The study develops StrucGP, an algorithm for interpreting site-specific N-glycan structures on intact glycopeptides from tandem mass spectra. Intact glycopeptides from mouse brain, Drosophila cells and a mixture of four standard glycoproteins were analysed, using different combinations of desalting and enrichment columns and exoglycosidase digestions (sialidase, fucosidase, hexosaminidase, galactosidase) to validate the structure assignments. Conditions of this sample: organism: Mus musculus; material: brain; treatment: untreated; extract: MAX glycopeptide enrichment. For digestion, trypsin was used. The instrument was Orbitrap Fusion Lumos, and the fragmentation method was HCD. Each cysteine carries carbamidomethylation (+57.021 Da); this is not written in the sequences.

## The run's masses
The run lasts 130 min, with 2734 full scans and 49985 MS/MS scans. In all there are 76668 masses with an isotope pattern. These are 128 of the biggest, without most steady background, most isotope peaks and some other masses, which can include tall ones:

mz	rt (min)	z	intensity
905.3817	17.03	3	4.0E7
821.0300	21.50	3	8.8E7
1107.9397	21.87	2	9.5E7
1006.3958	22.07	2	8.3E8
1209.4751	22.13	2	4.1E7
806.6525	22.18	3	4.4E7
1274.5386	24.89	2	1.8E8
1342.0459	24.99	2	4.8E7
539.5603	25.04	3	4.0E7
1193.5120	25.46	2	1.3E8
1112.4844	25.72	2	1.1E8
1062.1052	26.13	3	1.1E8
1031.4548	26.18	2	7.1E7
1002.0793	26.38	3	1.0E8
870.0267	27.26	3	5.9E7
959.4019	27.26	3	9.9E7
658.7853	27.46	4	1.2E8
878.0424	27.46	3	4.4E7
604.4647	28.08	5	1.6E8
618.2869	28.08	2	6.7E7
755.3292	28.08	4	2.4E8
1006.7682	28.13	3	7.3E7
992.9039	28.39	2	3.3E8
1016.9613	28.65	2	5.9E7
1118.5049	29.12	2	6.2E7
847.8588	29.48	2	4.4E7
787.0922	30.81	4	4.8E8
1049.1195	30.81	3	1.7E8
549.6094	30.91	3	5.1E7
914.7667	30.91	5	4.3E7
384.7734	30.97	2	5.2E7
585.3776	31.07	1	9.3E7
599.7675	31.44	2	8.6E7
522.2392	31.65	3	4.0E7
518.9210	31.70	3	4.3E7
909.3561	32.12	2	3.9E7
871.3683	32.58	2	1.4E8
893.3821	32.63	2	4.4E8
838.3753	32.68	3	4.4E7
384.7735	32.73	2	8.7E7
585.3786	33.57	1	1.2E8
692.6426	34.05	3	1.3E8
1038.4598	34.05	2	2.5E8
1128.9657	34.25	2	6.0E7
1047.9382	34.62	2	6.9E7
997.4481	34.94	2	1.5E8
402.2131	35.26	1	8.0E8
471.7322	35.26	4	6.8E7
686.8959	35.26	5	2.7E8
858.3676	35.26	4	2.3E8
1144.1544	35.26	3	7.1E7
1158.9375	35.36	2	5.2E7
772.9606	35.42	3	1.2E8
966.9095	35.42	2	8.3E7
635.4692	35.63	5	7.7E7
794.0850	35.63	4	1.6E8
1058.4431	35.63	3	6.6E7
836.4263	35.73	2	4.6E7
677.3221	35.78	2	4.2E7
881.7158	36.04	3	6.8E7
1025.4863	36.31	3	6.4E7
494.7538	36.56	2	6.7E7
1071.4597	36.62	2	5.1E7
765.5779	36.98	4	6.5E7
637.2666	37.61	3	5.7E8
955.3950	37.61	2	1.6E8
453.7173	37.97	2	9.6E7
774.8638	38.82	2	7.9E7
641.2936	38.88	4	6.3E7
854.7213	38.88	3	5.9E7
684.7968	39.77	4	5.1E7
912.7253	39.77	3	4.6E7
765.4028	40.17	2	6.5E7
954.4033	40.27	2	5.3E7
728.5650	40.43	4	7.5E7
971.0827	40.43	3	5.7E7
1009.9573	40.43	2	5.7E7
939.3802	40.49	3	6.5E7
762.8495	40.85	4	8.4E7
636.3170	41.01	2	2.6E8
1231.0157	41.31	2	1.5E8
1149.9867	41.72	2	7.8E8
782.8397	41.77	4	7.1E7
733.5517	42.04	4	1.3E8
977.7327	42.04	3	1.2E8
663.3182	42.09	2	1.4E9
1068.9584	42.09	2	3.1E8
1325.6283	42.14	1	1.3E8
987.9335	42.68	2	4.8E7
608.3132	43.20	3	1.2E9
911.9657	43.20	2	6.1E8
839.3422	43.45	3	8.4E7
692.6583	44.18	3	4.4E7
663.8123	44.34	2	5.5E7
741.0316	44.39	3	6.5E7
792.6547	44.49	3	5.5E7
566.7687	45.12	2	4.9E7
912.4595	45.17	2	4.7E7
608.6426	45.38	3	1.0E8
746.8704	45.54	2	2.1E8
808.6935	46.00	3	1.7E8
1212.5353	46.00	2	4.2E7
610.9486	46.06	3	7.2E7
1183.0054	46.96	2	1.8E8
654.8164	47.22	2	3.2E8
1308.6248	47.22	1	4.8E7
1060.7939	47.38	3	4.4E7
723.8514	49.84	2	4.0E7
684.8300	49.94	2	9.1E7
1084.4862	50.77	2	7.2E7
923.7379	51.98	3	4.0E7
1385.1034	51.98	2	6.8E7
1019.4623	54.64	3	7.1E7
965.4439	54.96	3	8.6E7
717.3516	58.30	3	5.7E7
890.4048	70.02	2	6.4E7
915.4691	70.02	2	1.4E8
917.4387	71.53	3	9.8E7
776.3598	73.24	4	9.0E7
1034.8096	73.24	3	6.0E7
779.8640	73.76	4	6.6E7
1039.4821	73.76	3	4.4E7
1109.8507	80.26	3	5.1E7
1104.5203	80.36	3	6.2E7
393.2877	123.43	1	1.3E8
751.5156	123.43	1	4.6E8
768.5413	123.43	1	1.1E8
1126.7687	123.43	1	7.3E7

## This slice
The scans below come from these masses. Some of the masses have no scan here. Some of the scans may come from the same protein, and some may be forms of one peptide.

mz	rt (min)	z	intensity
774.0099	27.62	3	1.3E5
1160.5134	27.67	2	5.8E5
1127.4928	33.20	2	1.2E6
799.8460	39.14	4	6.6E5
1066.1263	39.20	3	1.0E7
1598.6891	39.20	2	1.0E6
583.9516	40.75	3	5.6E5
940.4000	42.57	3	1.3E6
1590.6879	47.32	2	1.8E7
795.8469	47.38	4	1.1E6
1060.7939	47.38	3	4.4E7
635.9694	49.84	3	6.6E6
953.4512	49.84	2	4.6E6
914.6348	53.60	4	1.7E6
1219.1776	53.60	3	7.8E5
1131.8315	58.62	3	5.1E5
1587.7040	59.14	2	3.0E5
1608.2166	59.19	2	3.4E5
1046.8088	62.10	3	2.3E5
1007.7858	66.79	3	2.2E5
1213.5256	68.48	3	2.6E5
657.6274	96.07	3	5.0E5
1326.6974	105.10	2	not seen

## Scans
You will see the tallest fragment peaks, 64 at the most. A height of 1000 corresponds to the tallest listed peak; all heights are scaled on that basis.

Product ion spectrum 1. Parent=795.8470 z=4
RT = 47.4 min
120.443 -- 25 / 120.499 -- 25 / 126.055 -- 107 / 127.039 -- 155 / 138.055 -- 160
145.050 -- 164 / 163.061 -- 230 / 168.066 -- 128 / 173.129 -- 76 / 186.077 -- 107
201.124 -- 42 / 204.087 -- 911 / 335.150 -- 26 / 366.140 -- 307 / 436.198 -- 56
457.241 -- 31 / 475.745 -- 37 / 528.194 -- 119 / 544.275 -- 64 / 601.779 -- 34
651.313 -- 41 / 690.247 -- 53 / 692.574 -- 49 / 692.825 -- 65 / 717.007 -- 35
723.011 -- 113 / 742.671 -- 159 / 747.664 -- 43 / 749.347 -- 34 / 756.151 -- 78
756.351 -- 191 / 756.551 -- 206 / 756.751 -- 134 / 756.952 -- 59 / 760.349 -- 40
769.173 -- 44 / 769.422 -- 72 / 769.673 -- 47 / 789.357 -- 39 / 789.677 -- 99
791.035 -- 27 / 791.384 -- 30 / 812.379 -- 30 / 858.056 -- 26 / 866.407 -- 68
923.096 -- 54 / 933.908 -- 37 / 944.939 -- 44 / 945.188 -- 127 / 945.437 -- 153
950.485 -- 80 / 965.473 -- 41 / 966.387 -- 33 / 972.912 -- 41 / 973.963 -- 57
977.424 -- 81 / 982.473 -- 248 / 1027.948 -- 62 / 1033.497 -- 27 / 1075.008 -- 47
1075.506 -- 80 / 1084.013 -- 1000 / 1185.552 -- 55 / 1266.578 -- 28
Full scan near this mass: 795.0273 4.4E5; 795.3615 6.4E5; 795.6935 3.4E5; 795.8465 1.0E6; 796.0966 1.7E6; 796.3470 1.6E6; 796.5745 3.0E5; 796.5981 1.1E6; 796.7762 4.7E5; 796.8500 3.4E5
Best hit: VTQQSPTSMNQVN[Glycan:HexNAc2Hex5]LTCR
Confidence: good
Fragment assignments: 335.150 y2, 436.198 y3, 201.124 b2, 457.241 b4, 544.275 b5, 812.379 b8-NH3, 173.129 a2, 138.055 oxonium HexNAc fragment, 168.066 oxonium HexNAc-2H2O, 186.077 oxonium HexNAc-H2O, 204.087 oxonium HexNAc, 366.140 oxonium HexHexNAc, 528.194 oxonium Hex2HexNAc, 723.011 Y1+++, 982.473 Y0++, 1084.013 Y1++, 1185.552 Y2++, 1266.578 Y3++

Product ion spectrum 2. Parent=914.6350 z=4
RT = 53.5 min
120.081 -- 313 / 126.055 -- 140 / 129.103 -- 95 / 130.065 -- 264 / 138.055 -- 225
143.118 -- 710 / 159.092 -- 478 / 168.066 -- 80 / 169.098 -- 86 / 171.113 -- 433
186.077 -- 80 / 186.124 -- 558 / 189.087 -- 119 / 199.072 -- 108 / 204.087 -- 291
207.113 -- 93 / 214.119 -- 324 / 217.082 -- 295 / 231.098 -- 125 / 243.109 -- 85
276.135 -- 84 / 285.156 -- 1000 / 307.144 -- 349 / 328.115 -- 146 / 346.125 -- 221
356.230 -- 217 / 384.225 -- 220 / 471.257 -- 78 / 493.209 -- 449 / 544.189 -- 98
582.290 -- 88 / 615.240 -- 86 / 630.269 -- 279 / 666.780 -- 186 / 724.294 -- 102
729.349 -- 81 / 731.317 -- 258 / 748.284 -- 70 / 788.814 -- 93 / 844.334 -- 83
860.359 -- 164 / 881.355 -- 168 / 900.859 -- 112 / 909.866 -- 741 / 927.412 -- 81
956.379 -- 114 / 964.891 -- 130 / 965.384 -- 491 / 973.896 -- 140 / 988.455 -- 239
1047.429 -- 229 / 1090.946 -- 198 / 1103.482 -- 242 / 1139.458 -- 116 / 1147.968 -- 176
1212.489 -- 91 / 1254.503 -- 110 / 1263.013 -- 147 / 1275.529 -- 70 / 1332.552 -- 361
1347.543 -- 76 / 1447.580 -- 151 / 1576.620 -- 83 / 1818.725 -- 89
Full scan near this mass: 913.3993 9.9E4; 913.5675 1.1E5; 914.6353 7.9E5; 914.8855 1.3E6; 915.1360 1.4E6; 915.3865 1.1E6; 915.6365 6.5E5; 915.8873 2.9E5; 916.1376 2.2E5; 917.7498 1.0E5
Best hit: AVNVSEESEWTENSFQGGQEDGGDDKETHGECK
Confidence: firm
Fragment assignments: 307.144 y2, 493.209 y4, 630.269 y5, 731.317 y6, 860.359 y7, 988.455 y8, 1103.482 y9, 1275.529 y11, 1332.552 y12, 666.780 y12++, 1447.580 y13, 724.294 y13++, 1576.620 y14, 788.814 y14++, 881.355 y16++, 1818.725 y17, 909.866 y17++, 973.896 y18++, 1047.429 y19++, 1090.946 y20++, 1147.968 y21++, 1212.489 y22++, 1263.013 y23++, 171.113 b2, 285.156 b3, 384.225 b4, 471.257 b5, 729.349 b7, 129.103 y1-H2O, 844.334 y15-NH3++, 900.859 y17-H2O++, 964.891 y18-H2O++, 965.384 y18-NH3++, 1139.458 y21-NH3++, 1254.503 y23-NH3++, 1347.543 y24-NH3++, 582.290 b6-H2O, 927.412 b9-H2O, 143.118 a2, 356.230 a4, 186.124 VN-CO internal, 189.087 SE-CO internal, 199.072 SE-H2O internal, 214.119 VN internal, 217.082 SE internal, 231.098 TE internal, 243.109 QGG internal, 276.135 FQ internal, 328.115 SEE-H2O internal, 346.125 SEE internal, 120.081 F immonium, 159.092 W immonium

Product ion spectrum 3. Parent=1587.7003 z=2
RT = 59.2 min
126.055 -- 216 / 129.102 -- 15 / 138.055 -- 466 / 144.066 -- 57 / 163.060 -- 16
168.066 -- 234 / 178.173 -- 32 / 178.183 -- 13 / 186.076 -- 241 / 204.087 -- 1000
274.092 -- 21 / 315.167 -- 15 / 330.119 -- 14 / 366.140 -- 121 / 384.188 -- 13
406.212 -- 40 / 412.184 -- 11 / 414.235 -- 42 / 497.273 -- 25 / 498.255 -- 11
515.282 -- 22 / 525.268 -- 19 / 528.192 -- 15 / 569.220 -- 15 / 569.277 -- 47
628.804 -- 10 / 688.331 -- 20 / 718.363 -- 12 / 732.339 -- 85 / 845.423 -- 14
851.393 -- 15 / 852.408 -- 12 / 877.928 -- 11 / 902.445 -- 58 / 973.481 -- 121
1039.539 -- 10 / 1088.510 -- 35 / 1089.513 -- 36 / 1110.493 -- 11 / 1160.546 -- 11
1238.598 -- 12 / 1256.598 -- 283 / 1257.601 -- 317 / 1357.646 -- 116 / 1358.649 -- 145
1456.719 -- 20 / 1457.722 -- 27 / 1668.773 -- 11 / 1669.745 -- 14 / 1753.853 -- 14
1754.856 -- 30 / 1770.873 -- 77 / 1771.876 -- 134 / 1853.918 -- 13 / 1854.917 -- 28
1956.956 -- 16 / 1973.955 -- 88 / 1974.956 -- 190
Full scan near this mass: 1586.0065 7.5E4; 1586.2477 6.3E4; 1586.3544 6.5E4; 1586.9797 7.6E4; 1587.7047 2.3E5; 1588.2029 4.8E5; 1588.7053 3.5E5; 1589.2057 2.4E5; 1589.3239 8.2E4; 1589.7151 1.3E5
Best hit: ISNVTPADAGIYYCVK, glycosylated (about 1404 Da of glycan, composition uncertain)
Confidence: good
Fragment assignments: 406.212 y3, 569.277 y4, 732.339 y5, 845.423 y6, 902.445 y7, 973.481 y8, 1088.510 y9, 1256.598 y11, 628.804 y11++, 1357.646 y12, 1456.719 y13, 315.167 b3, 414.235 b4, 515.282 b5, 1039.539 b11, 129.102 y1-H2O, 1238.598 y11-H2O, 497.273 b5-H2O, 498.255 b5-NH3, 852.408 b9-NH3, 138.055 oxonium HexNAc fragment, 144.066 oxonium HexNAc fragment, 168.066 oxonium HexNAc-2H2O, 186.076 oxonium HexNAc-H2O, 204.087 oxonium HexNAc, 366.140 oxonium HexHexNAc, 528.192 oxonium Hex2HexNAc, 1770.873 Y0, 1973.955 Y1, 412.184 PADAG internal, 525.268 PADAGI internal, 1089.513 y9 isotope, 1257.601 y11 isotope, 1358.649 y12 isotope, 1457.722 y13 isotope, 1771.876 Y0 isotope, 1974.956 Y1 isotope

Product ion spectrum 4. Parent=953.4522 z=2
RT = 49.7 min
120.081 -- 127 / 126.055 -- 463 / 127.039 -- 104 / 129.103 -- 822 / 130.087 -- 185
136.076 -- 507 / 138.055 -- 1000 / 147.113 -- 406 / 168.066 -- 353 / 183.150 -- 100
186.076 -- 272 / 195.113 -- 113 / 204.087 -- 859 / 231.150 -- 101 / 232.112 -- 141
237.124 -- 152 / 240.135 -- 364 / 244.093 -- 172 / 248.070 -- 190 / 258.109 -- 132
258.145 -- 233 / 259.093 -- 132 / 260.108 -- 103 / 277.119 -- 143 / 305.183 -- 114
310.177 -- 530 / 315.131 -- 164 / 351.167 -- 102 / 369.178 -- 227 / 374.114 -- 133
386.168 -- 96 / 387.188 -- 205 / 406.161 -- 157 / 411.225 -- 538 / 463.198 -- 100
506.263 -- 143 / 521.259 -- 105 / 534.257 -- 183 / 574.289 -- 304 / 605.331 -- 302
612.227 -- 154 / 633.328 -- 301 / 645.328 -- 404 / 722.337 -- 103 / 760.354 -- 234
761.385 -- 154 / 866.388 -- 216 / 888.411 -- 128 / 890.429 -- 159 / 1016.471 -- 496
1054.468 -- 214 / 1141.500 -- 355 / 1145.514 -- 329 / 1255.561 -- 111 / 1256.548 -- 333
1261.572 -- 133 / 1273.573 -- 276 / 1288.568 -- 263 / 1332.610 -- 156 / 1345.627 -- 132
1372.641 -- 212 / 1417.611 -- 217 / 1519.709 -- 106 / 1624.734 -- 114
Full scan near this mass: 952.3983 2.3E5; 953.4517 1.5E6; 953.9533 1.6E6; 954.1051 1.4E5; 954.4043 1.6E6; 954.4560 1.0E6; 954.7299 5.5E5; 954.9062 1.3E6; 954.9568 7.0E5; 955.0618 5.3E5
Best hit: KEEFVQEGAQDAYTYK
Confidence: firm
Fragment assignments: 147.113 y1, 310.177 y2, 411.225 y3, 574.289 y4, 645.328 y5, 760.354 y6, 888.411 y7, 1016.471 y9, 1145.514 y10, 1273.573 y11, 1372.641 y12, 1519.709 y13, 258.145 b2, 387.188 b3, 534.257 b4, 633.328 b5, 761.385 b6, 890.429 b7, 1261.572 b11, 1332.610 b12, 129.103 y1-H2O, 130.087 y1-NH3, 1255.561 y11-H2O, 1256.548 y11-NH3, 240.135 b2-H2O, 369.178 b3-H2O, 506.263 a4, 605.331 a5, 244.093 QD internal, 258.109 QE internal, 259.093 EE internal, 277.119 EF internal, 315.131 QEG internal, 386.168 QEGA internal, 406.161 EEF internal, 120.081 F immonium, 136.076 Y immonium
Likely also present: SCSGVEFSTSGSSNTDTGK (2+, m/z 954.40): 248.070 b2, 305.183 y3, 521.259 y5, 722.337 y7, 866.388 y9, 1054.468 y11, 1141.500 y12, 1288.568 y13, 1417.611 y14

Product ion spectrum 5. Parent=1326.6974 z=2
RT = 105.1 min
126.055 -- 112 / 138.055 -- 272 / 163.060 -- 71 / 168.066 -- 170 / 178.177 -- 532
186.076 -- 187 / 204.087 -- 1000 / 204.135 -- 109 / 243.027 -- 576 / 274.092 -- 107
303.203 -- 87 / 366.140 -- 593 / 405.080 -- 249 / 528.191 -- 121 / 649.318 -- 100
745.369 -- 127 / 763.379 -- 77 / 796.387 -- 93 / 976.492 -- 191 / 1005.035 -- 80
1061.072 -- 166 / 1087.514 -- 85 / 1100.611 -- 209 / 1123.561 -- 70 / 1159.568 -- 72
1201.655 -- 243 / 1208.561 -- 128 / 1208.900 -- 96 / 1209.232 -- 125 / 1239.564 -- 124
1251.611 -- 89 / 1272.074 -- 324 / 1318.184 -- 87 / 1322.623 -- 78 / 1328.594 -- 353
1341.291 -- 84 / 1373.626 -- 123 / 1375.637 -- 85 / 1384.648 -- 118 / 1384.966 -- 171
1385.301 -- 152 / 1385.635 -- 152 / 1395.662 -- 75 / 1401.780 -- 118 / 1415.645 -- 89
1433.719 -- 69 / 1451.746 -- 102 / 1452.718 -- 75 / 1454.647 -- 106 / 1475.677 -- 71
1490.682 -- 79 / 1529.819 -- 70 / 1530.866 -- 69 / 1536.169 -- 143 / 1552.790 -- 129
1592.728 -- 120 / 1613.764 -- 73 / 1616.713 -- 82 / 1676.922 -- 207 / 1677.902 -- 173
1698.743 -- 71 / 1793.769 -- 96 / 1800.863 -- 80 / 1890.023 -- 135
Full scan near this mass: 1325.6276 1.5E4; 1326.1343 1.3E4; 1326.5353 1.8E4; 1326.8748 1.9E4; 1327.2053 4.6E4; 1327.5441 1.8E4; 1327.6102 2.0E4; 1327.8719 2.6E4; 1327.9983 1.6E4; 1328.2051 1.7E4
Best hit: YVWAATAGGVFQSITPVEIDMIVGK
Confidence: good
Fragment assignments: 204.135 y2, 303.203 y3, 1100.611 y10, 1201.655 y11, 1401.780 y13, 1529.819 y14, 1676.922 y15, 1890.023 y18, 763.379 b7, 976.492 b10, 1123.561 b11, 1251.611 b12, 1451.746 b14, 1552.790 b15, 745.369 b7-H2O, 1433.719 b14-H2O, 1318.184 prec-NH3++

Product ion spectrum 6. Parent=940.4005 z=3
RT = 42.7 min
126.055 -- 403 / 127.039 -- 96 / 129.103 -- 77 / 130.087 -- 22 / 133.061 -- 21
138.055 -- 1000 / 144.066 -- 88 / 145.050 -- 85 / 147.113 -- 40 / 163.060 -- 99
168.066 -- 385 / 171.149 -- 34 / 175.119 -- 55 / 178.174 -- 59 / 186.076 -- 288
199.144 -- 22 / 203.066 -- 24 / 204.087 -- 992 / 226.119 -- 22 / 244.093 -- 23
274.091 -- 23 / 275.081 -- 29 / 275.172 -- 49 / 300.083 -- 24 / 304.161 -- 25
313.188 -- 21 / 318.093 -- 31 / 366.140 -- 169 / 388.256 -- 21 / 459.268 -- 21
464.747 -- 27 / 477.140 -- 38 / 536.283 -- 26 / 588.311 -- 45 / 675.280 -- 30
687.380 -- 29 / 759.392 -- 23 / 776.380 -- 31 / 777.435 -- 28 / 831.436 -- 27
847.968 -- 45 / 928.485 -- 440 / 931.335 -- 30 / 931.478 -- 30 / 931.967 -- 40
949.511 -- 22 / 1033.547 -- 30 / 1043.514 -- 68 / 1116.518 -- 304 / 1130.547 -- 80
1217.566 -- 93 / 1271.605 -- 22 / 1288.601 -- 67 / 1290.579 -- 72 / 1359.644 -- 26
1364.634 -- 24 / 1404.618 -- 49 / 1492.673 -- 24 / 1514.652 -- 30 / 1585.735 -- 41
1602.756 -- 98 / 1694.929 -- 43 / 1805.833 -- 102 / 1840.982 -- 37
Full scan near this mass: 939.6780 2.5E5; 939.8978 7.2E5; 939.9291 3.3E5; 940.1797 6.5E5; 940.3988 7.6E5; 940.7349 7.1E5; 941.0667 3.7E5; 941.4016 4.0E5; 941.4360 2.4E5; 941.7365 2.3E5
Best hit: VVN[Glycan:HexNAc2Hex5]CSDPGSVENAVR
Confidence: good
Fragment assignments: 175.119 y1, 459.268 y4, 588.311 y5, 687.380 y6, 831.436 y8, 928.485 y9, 464.747 y9++, 1043.514 y10, 1130.547 y11, 1290.579 y12, 1404.618 y13, 199.144 b2, 313.188 b3, 675.280 b6, 171.149 a2, 138.055 oxonium HexNAc fragment, 144.066 oxonium HexNAc fragment, 168.066 oxonium HexNAc-2H2O, 186.076 oxonium HexNAc-H2O, 204.087 oxonium HexNAc, 366.140 oxonium HexHexNAc, 1602.756 Y0, 1805.833 Y1, 203.066 SD internal, 244.093 EN internal, 275.081 NC internal, 477.140 NCSD internal

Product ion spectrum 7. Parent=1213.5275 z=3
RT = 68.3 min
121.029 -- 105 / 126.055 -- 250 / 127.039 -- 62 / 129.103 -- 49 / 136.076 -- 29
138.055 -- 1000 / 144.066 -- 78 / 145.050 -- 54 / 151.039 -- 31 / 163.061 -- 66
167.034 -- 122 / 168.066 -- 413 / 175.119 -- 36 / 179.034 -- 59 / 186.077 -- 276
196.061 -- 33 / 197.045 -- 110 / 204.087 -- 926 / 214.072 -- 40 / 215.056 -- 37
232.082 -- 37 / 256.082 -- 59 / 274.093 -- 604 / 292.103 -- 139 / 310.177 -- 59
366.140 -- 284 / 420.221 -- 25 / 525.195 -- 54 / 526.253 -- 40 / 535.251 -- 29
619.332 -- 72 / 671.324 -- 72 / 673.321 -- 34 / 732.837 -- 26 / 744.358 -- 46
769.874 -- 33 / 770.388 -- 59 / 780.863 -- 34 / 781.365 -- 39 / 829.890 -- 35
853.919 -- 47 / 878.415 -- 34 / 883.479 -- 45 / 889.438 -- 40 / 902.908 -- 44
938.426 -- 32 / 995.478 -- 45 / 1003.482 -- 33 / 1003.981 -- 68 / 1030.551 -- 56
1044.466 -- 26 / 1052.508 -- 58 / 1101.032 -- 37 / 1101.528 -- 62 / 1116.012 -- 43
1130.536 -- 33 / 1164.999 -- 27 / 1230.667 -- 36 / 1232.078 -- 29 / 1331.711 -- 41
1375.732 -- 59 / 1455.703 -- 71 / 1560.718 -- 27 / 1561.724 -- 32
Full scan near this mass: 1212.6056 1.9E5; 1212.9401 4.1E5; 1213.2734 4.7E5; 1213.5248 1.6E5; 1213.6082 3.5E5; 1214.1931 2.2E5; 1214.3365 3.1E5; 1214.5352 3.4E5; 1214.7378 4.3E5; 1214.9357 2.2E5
Best hit: NTDGTYNYTSLFLVNSSAHR with an N-glycan of about 1379 Da, composition not settled
Confidence: good
Fragment assignments: 175.119 y1, 671.324 y6, 770.388 y7, 883.479 y8, 1030.551 y9, 1230.667 y11, 1331.711 y12, 138.055 oxonium HexNAc fragment, 144.066 oxonium HexNAc fragment, 168.066 oxonium HexNAc-2H2O, 186.077 oxonium HexNAc-H2O, 204.087 oxonium HexNAc, 366.140 oxonium HexHexNAc, 1130.536 Y0++, 1232.078 Y1++, 136.076 Y immonium

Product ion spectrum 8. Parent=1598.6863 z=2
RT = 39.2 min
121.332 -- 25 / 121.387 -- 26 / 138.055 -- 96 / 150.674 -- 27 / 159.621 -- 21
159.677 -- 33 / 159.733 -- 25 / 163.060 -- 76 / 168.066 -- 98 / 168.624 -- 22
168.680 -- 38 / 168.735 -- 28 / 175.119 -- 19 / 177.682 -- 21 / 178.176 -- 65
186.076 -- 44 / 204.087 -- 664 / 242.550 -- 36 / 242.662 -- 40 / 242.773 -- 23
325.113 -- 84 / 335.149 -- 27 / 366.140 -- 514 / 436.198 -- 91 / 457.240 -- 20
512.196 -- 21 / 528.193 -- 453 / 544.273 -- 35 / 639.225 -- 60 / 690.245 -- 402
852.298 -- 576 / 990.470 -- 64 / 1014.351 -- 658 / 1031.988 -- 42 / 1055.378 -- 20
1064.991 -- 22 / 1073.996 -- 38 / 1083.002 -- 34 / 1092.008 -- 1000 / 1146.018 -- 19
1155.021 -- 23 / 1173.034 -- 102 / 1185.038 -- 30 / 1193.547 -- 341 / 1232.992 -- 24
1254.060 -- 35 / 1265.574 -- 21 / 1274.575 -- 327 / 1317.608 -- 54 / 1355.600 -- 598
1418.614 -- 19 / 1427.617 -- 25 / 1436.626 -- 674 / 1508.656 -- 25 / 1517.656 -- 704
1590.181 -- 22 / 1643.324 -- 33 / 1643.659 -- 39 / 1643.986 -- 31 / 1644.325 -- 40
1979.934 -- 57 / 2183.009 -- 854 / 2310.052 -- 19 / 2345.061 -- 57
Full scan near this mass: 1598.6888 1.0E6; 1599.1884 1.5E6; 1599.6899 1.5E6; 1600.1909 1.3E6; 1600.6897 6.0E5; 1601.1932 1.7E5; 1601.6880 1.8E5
Best hit: VTQQSPTSM[Oxidation]NQVNLTCR with an N-glycan of about 1216 Da, composition not settled
Confidence: good
Fragment assignments: 175.119 y1, 335.149 y2, 436.198 y3, 457.240 b4, 544.273 b5, 1317.608 b12, 138.055 oxonium HexNAc fragment, 168.066 oxonium HexNAc-2H2O, 186.076 oxonium HexNAc-H2O, 204.087 oxonium HexNAc, 366.140 oxonium HexHexNAc, 528.193 oxonium Hex2HexNAc, 990.470 Y0++, 1092.008 Y1++, 1193.547 Y2++, 1274.575 Y3++, 1355.600 Y4++, 1436.626 Y5++, 1979.934 Y0, 2183.009 Y1

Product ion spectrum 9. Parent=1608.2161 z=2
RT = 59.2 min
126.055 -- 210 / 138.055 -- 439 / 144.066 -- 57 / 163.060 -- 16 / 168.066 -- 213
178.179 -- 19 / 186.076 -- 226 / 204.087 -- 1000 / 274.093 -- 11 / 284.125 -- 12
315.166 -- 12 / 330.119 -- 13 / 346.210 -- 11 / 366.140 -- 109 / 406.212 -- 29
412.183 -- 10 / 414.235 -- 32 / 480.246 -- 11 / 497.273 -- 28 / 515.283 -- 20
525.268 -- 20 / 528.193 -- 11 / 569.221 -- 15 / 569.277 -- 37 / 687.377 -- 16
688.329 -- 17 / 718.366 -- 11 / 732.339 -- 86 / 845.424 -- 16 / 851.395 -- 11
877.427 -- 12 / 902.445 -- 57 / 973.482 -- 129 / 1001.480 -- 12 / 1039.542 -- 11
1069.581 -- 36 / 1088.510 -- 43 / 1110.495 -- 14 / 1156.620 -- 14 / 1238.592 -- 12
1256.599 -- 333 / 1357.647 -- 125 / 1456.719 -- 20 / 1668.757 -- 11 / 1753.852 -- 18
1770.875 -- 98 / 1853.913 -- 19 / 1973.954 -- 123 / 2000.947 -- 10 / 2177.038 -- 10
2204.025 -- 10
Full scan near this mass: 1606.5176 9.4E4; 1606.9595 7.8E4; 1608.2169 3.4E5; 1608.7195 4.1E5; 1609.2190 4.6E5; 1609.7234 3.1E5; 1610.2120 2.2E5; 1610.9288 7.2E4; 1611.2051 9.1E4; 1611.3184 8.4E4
Best hit: ISNVTPADAGIYYCVK plus an N-glycan near 1445 Da; its composition is open
Confidence: good
Fragment assignments: 406.212 y3, 569.277 y4, 732.339 y5, 845.424 y6, 902.445 y7, 973.482 y8, 1088.510 y9, 1256.599 y11, 1357.647 y12, 1456.719 y13, 315.166 b3, 414.235 b4, 515.283 b5, 1039.542 b11, 1238.592 y11-H2O, 497.273 b5-H2O, 138.055 oxonium HexNAc fragment, 144.066 oxonium HexNAc fragment, 168.066 oxonium HexNAc-2H2O, 186.076 oxonium HexNAc-H2O, 204.087 oxonium HexNAc, 366.140 oxonium HexHexNAc, 528.193 oxonium Hex2HexNAc, 1770.875 Y0, 1973.954 Y1, 2177.038 Y2, 284.125 PAD internal, 412.183 PADAG internal, 525.268 PADAGI internal

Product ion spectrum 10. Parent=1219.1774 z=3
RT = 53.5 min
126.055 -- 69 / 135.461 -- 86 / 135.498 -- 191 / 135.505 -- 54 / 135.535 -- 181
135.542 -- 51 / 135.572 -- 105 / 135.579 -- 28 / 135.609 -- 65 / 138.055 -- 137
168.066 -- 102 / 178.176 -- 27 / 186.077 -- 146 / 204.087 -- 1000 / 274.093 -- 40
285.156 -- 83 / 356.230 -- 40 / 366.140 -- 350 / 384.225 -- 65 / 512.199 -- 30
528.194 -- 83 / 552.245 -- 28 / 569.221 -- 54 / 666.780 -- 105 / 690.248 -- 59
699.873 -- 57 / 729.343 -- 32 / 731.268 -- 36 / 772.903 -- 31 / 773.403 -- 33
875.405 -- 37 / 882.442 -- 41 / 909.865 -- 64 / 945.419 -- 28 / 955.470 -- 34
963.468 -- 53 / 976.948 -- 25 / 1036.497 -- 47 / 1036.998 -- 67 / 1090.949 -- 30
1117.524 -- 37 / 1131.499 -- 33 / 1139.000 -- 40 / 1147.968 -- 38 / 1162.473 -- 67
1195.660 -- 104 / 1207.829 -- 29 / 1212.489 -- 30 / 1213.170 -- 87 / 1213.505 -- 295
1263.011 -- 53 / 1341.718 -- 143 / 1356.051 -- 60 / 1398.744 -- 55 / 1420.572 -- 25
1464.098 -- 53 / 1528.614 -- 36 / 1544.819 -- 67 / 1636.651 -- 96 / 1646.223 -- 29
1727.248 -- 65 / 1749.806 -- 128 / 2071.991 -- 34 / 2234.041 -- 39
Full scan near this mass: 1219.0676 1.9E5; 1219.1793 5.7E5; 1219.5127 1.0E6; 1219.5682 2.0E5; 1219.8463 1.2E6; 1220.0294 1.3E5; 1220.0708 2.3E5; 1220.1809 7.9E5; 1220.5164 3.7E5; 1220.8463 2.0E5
The same neutral mass as scan 2, in a different charge state and at about the same time. Recurring here: that scan's b4, b7, y12++, y17++, y20++, y21++, y22++ and y23++.
Best hit: AVNVSEESEWTENSFQGGQEDGGDDKETHGECK
Confidence: good
Fragment assignments: 552.245 y9++, 666.780 y12++, 909.865 y17++, 1090.949 y20++, 1147.968 y21++, 1212.489 y22++, 1263.011 y23++, 1356.051 y24++, 1420.572 y25++, 1464.098 y26++, 1528.614 y27++, 1636.651 y29++, 1162.473 y31+++, 285.156 b3, 384.225 b4, 729.343 b7, 945.419 b9, 1131.499 b10, 356.230 a4, 1213.170 prec-H2O+++, 1213.505 prec-NH3+++

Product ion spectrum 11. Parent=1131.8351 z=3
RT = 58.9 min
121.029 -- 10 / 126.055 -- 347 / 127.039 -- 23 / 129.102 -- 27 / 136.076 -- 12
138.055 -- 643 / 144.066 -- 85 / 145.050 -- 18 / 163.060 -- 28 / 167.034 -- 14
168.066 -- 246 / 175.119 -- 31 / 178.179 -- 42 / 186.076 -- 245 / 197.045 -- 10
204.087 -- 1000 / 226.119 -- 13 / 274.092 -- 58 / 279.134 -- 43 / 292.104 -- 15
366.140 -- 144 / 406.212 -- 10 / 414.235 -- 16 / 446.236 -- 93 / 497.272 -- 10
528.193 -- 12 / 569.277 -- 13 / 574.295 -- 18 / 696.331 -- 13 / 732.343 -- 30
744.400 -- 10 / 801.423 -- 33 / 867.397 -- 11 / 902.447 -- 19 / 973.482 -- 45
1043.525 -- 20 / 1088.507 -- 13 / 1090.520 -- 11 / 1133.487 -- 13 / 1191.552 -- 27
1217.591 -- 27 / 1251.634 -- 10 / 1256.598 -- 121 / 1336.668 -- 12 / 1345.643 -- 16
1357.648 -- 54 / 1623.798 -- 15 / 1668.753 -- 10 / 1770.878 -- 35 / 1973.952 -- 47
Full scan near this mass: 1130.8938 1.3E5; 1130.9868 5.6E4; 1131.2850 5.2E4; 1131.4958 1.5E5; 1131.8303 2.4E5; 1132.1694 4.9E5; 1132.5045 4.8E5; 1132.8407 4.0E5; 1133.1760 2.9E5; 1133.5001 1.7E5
Best hit: ISNVTPADAGIYYCVK plus an N-glycan near 1623 Da; its composition is open
Confidence: good
Fragment assignments: 406.212 y3, 569.277 y4, 732.343 y5, 902.447 y7, 973.482 y8, 1088.507 y9, 1256.598 y11, 1357.648 y12, 414.235 b4, 129.102 y1-H2O, 497.272 b5-H2O, 138.055 oxonium HexNAc fragment, 144.066 oxonium HexNAc fragment, 168.066 oxonium HexNAc-2H2O, 186.076 oxonium HexNAc-H2O, 204.087 oxonium HexNAc, 366.140 oxonium HexHexNAc, 528.193 oxonium Hex2HexNAc, 1770.878 Y0, 1973.952 Y1, 136.076 Y immonium

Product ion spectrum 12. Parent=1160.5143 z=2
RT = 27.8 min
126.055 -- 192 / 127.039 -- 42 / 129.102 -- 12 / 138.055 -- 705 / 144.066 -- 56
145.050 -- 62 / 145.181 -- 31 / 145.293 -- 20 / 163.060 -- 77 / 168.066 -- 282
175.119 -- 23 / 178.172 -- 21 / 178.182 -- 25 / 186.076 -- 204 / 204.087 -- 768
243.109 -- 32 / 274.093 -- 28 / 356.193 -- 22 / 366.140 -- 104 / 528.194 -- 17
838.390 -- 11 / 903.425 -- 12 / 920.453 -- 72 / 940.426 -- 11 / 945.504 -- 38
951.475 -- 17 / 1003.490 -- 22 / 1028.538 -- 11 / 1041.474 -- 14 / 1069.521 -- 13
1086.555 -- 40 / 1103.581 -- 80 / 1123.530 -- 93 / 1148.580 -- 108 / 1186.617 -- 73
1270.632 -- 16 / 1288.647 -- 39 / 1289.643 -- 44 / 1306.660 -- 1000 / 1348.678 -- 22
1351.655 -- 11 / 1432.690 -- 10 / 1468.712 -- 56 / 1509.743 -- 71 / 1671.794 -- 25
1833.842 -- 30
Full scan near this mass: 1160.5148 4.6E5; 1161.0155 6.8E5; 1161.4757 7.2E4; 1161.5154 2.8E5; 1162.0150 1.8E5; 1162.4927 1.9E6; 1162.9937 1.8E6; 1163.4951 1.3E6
Best hit: GGQILTGNSTR plus an N-glycan near 1216 Da; its composition is open
Confidence: good
Fragment assignments: 175.119 y1, 243.109 b3, 356.193 b4, 1028.538 y10-H2O, 138.055 oxonium HexNAc fragment, 144.066 oxonium HexNAc fragment, 168.066 oxonium HexNAc-2H2O, 186.076 oxonium HexNAc-H2O, 204.087 oxonium HexNAc, 366.140 oxonium HexHexNAc, 528.194 oxonium Hex2HexNAc, 1103.581 Y0, 1306.660 Y1, 1509.743 Y2, 1671.794 Y3, 1833.842 Y4

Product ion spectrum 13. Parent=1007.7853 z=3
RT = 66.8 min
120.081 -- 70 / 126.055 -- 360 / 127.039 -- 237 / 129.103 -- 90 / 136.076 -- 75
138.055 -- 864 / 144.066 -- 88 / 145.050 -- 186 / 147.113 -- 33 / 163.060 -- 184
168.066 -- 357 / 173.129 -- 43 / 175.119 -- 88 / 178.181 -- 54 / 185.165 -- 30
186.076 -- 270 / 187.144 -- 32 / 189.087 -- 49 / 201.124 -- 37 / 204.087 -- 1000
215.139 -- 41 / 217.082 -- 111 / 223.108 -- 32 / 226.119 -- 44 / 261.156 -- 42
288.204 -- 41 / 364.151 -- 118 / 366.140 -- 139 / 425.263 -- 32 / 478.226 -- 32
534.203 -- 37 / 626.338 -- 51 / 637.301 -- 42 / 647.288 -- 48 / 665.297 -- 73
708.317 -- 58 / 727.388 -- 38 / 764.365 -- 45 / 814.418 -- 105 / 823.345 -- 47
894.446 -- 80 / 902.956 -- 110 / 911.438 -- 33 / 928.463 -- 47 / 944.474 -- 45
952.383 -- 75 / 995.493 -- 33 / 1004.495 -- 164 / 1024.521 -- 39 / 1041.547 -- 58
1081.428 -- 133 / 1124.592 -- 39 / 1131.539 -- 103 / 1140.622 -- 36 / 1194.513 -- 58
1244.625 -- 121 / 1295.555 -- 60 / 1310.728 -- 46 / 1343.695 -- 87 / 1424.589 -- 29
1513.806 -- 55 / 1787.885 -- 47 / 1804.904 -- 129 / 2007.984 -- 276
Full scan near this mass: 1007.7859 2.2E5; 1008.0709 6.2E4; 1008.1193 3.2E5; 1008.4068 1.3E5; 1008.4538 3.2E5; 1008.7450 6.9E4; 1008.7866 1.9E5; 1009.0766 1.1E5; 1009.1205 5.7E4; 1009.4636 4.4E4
Best hit: SEFMGLVLN[Glycan:HexNAc2Hex5]STSNHLR
Confidence: good
Fragment assignments: 175.119 y1, 288.204 y2, 425.263 y3, 626.338 y5, 727.388 y6, 814.418 y7, 928.463 y8, 1041.547 y9, 1140.622 y10, 1310.728 y12, 217.082 b2, 364.151 b3, 665.297 b6, 764.365 b7, 911.438 y8-NH3, 1024.521 y9-NH3, 534.203 b5-H2O, 647.288 b6-H2O, 189.087 a2, 637.301 a6, 138.055 oxonium HexNAc fragment, 144.066 oxonium HexNAc fragment, 168.066 oxonium HexNAc-2H2O, 186.076 oxonium HexNAc-H2O, 204.087 oxonium HexNAc, 366.140 oxonium HexHexNAc, 902.956 Y0++, 1004.495 Y1++, 1804.904 Y0, 2007.984 Y1, 120.081 F immonium

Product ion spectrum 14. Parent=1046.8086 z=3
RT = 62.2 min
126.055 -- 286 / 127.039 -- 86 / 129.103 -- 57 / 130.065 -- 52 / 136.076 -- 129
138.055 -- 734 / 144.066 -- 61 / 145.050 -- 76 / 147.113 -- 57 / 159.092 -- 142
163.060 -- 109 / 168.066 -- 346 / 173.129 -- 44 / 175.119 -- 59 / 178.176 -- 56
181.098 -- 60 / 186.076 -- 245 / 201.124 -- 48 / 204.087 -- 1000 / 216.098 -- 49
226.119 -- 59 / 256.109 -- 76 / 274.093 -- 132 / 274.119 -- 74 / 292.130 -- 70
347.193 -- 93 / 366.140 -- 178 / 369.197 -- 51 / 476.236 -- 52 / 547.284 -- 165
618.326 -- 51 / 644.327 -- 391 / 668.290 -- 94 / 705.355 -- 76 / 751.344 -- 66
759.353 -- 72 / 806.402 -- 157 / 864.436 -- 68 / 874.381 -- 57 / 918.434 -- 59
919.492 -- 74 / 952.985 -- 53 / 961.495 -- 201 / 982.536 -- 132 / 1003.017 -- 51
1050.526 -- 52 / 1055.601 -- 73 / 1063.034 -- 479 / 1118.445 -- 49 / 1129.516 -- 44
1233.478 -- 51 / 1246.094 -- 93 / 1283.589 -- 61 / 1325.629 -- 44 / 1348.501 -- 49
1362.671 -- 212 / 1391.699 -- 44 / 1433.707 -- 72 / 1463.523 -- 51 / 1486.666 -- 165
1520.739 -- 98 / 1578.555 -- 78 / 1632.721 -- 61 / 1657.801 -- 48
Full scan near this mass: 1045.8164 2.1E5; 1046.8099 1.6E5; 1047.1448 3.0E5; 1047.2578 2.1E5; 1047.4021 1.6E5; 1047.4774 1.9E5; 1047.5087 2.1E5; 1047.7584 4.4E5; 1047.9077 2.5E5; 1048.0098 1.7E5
Best hit: unassigned

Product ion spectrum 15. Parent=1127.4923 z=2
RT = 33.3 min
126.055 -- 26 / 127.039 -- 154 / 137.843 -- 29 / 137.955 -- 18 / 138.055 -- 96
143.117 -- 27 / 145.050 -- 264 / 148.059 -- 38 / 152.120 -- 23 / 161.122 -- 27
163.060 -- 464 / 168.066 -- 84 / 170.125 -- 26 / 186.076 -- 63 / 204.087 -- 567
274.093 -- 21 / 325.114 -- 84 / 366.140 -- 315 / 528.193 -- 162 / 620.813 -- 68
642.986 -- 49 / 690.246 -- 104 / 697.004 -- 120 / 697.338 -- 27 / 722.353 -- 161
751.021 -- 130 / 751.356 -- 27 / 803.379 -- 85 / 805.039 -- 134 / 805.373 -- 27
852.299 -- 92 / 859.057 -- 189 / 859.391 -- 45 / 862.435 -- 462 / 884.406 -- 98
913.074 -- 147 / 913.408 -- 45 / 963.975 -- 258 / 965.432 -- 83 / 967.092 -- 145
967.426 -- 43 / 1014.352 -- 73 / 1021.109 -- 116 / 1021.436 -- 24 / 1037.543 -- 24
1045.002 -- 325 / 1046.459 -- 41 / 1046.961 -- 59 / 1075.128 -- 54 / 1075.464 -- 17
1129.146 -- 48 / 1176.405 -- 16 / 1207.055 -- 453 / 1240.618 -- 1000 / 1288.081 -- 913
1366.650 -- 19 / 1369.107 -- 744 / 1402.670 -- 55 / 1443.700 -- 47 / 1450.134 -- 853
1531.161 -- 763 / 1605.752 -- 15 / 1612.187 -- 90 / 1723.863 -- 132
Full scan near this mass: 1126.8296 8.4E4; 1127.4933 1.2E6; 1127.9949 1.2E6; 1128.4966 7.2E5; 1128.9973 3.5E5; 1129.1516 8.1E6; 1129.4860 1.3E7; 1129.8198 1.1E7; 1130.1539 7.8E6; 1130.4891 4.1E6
Best hit: no confident match

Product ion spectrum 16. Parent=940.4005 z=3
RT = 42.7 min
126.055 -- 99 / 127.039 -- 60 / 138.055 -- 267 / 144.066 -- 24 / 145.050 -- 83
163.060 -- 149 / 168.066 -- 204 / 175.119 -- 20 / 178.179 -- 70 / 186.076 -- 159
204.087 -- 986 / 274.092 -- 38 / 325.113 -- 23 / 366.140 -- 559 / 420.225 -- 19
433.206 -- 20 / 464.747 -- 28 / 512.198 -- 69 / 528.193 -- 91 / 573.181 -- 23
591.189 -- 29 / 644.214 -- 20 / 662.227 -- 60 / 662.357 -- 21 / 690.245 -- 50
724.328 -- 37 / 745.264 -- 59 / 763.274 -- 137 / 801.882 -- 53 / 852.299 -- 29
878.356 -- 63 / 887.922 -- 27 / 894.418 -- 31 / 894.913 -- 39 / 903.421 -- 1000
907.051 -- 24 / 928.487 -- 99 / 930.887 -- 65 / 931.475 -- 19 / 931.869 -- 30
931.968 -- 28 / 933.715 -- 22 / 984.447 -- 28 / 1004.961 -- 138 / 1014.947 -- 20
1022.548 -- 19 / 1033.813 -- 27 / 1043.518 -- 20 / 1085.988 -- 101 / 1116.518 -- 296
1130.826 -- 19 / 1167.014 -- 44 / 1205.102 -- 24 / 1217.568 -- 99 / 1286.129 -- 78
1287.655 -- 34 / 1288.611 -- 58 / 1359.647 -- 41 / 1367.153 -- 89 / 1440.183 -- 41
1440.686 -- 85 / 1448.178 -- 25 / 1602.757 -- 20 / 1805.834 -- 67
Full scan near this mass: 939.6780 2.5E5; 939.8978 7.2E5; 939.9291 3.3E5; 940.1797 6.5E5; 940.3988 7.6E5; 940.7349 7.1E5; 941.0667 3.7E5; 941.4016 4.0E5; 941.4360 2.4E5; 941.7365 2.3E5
Best hit: VVNCSDPGSVENAVR carrying about 1216 Da of N-glycan of unsettled composition
Confidence: good
Fragment assignments: 175.119 y1, 928.487 y9, 464.747 y9++, 1043.518 y10, 138.055 oxonium HexNAc fragment, 144.066 oxonium HexNAc fragment, 168.066 oxonium HexNAc-2H2O, 186.076 oxonium HexNAc-H2O, 204.087 oxonium HexNAc, 366.140 oxonium HexHexNAc, 528.193 oxonium Hex2HexNAc, 724.328 Y3+++, 801.882 Y0++, 903.421 Y1++, 1004.961 Y2++, 1085.988 Y3++, 1167.014 Y4++, 1602.757 Y0, 1805.834 Y1

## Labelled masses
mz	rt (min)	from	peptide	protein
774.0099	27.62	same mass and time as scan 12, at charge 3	GGQILTGNSTR carrying about 1216 Da of N-glycan of unsettled composition	Csmd1
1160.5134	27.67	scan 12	GGQILTGNSTR plus an N-glycan near 1216 Da; its composition is open	Csmd1
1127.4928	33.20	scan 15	unknown	-
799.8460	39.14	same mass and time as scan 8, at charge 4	VTQQSPTSM[Oxidation]NQVNLTCR plus an N-glycan near 1216 Da; its composition is open	Sirpa
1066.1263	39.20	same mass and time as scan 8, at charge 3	VTQQSPTSM[Oxidation]NQVNLTCR carrying about 1216 Da of N-glycan of unsettled composition	Sirpa
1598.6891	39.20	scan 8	VTQQSPTSM[Oxidation]NQVNLTCR carrying about 1216 Da of N-glycan of unsettled composition	Sirpa
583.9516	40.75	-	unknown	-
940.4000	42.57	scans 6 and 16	VVN[Glycan:HexNAc2Hex5]CSDPGSVENAVR	Csmd1
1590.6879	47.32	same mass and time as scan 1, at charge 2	VTQQSPTSMNQVN[Glycan:HexNAc2Hex5]LTCR	Sirpa
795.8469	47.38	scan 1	VTQQSPTSMNQVN[Glycan:HexNAc2Hex5]LTCR	Sirpa
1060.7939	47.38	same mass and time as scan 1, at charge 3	VTQQSPTSMNQVN[Glycan:HexNAc2Hex5]LTCR	Sirpa
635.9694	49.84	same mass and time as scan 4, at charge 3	KEEFVQEGAQDAYTYK	Slc17a6
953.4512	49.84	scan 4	KEEFVQEGAQDAYTYK	Slc17a6
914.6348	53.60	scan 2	AVNVSEESEWTENSFQGGQEDGGDDKETHGECK	Ppm1e
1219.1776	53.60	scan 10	AVNVSEESEWTENSFQGGQEDGGDDKETHGECK	Ppm1e
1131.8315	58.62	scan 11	ISNVTPADAGIYYCVK plus an N-glycan near 1623 Da; its composition is open	Sirpa
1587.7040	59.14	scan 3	ISNVTPADAGIYYCVK carrying about 1404 Da of N-glycan of unsettled composition	Sirpa
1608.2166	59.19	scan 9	ISNVTPADAGIYYCVK with an N-glycan of about 1445 Da, composition not settled	Sirpa
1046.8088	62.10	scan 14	unknown	-
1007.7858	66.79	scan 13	SEFMGLVLN[Glycan:HexNAc2Hex5]STSNHLR	Csmd1
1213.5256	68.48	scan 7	NTDGTYNYTSLFLVNSSAHR, glycosylated (about 1379 Da of glycan, composition uncertain)	Sirpa
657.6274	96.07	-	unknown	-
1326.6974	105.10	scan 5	YVWAATAGGVFQSITPVEIDMIVGK	Pfn2

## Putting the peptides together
- Scans 1, 3, 7, 8, 9 and 11: 3 peptides of Tyrosine-protein phosphatase non-receptor type substrate 1 (Sirpa, P97797). These scans cover residues 108-123, 259-275 and 306-325 of its 513 residues.
- Scans 6, 12, 13 and 16: 3 peptides of CUB and sushi domain-containing protein 1 (Csmd1, Q923L3). These scans cover residues 1176-1191, 2793-2807 and 2887-2897 of its 3564 residues.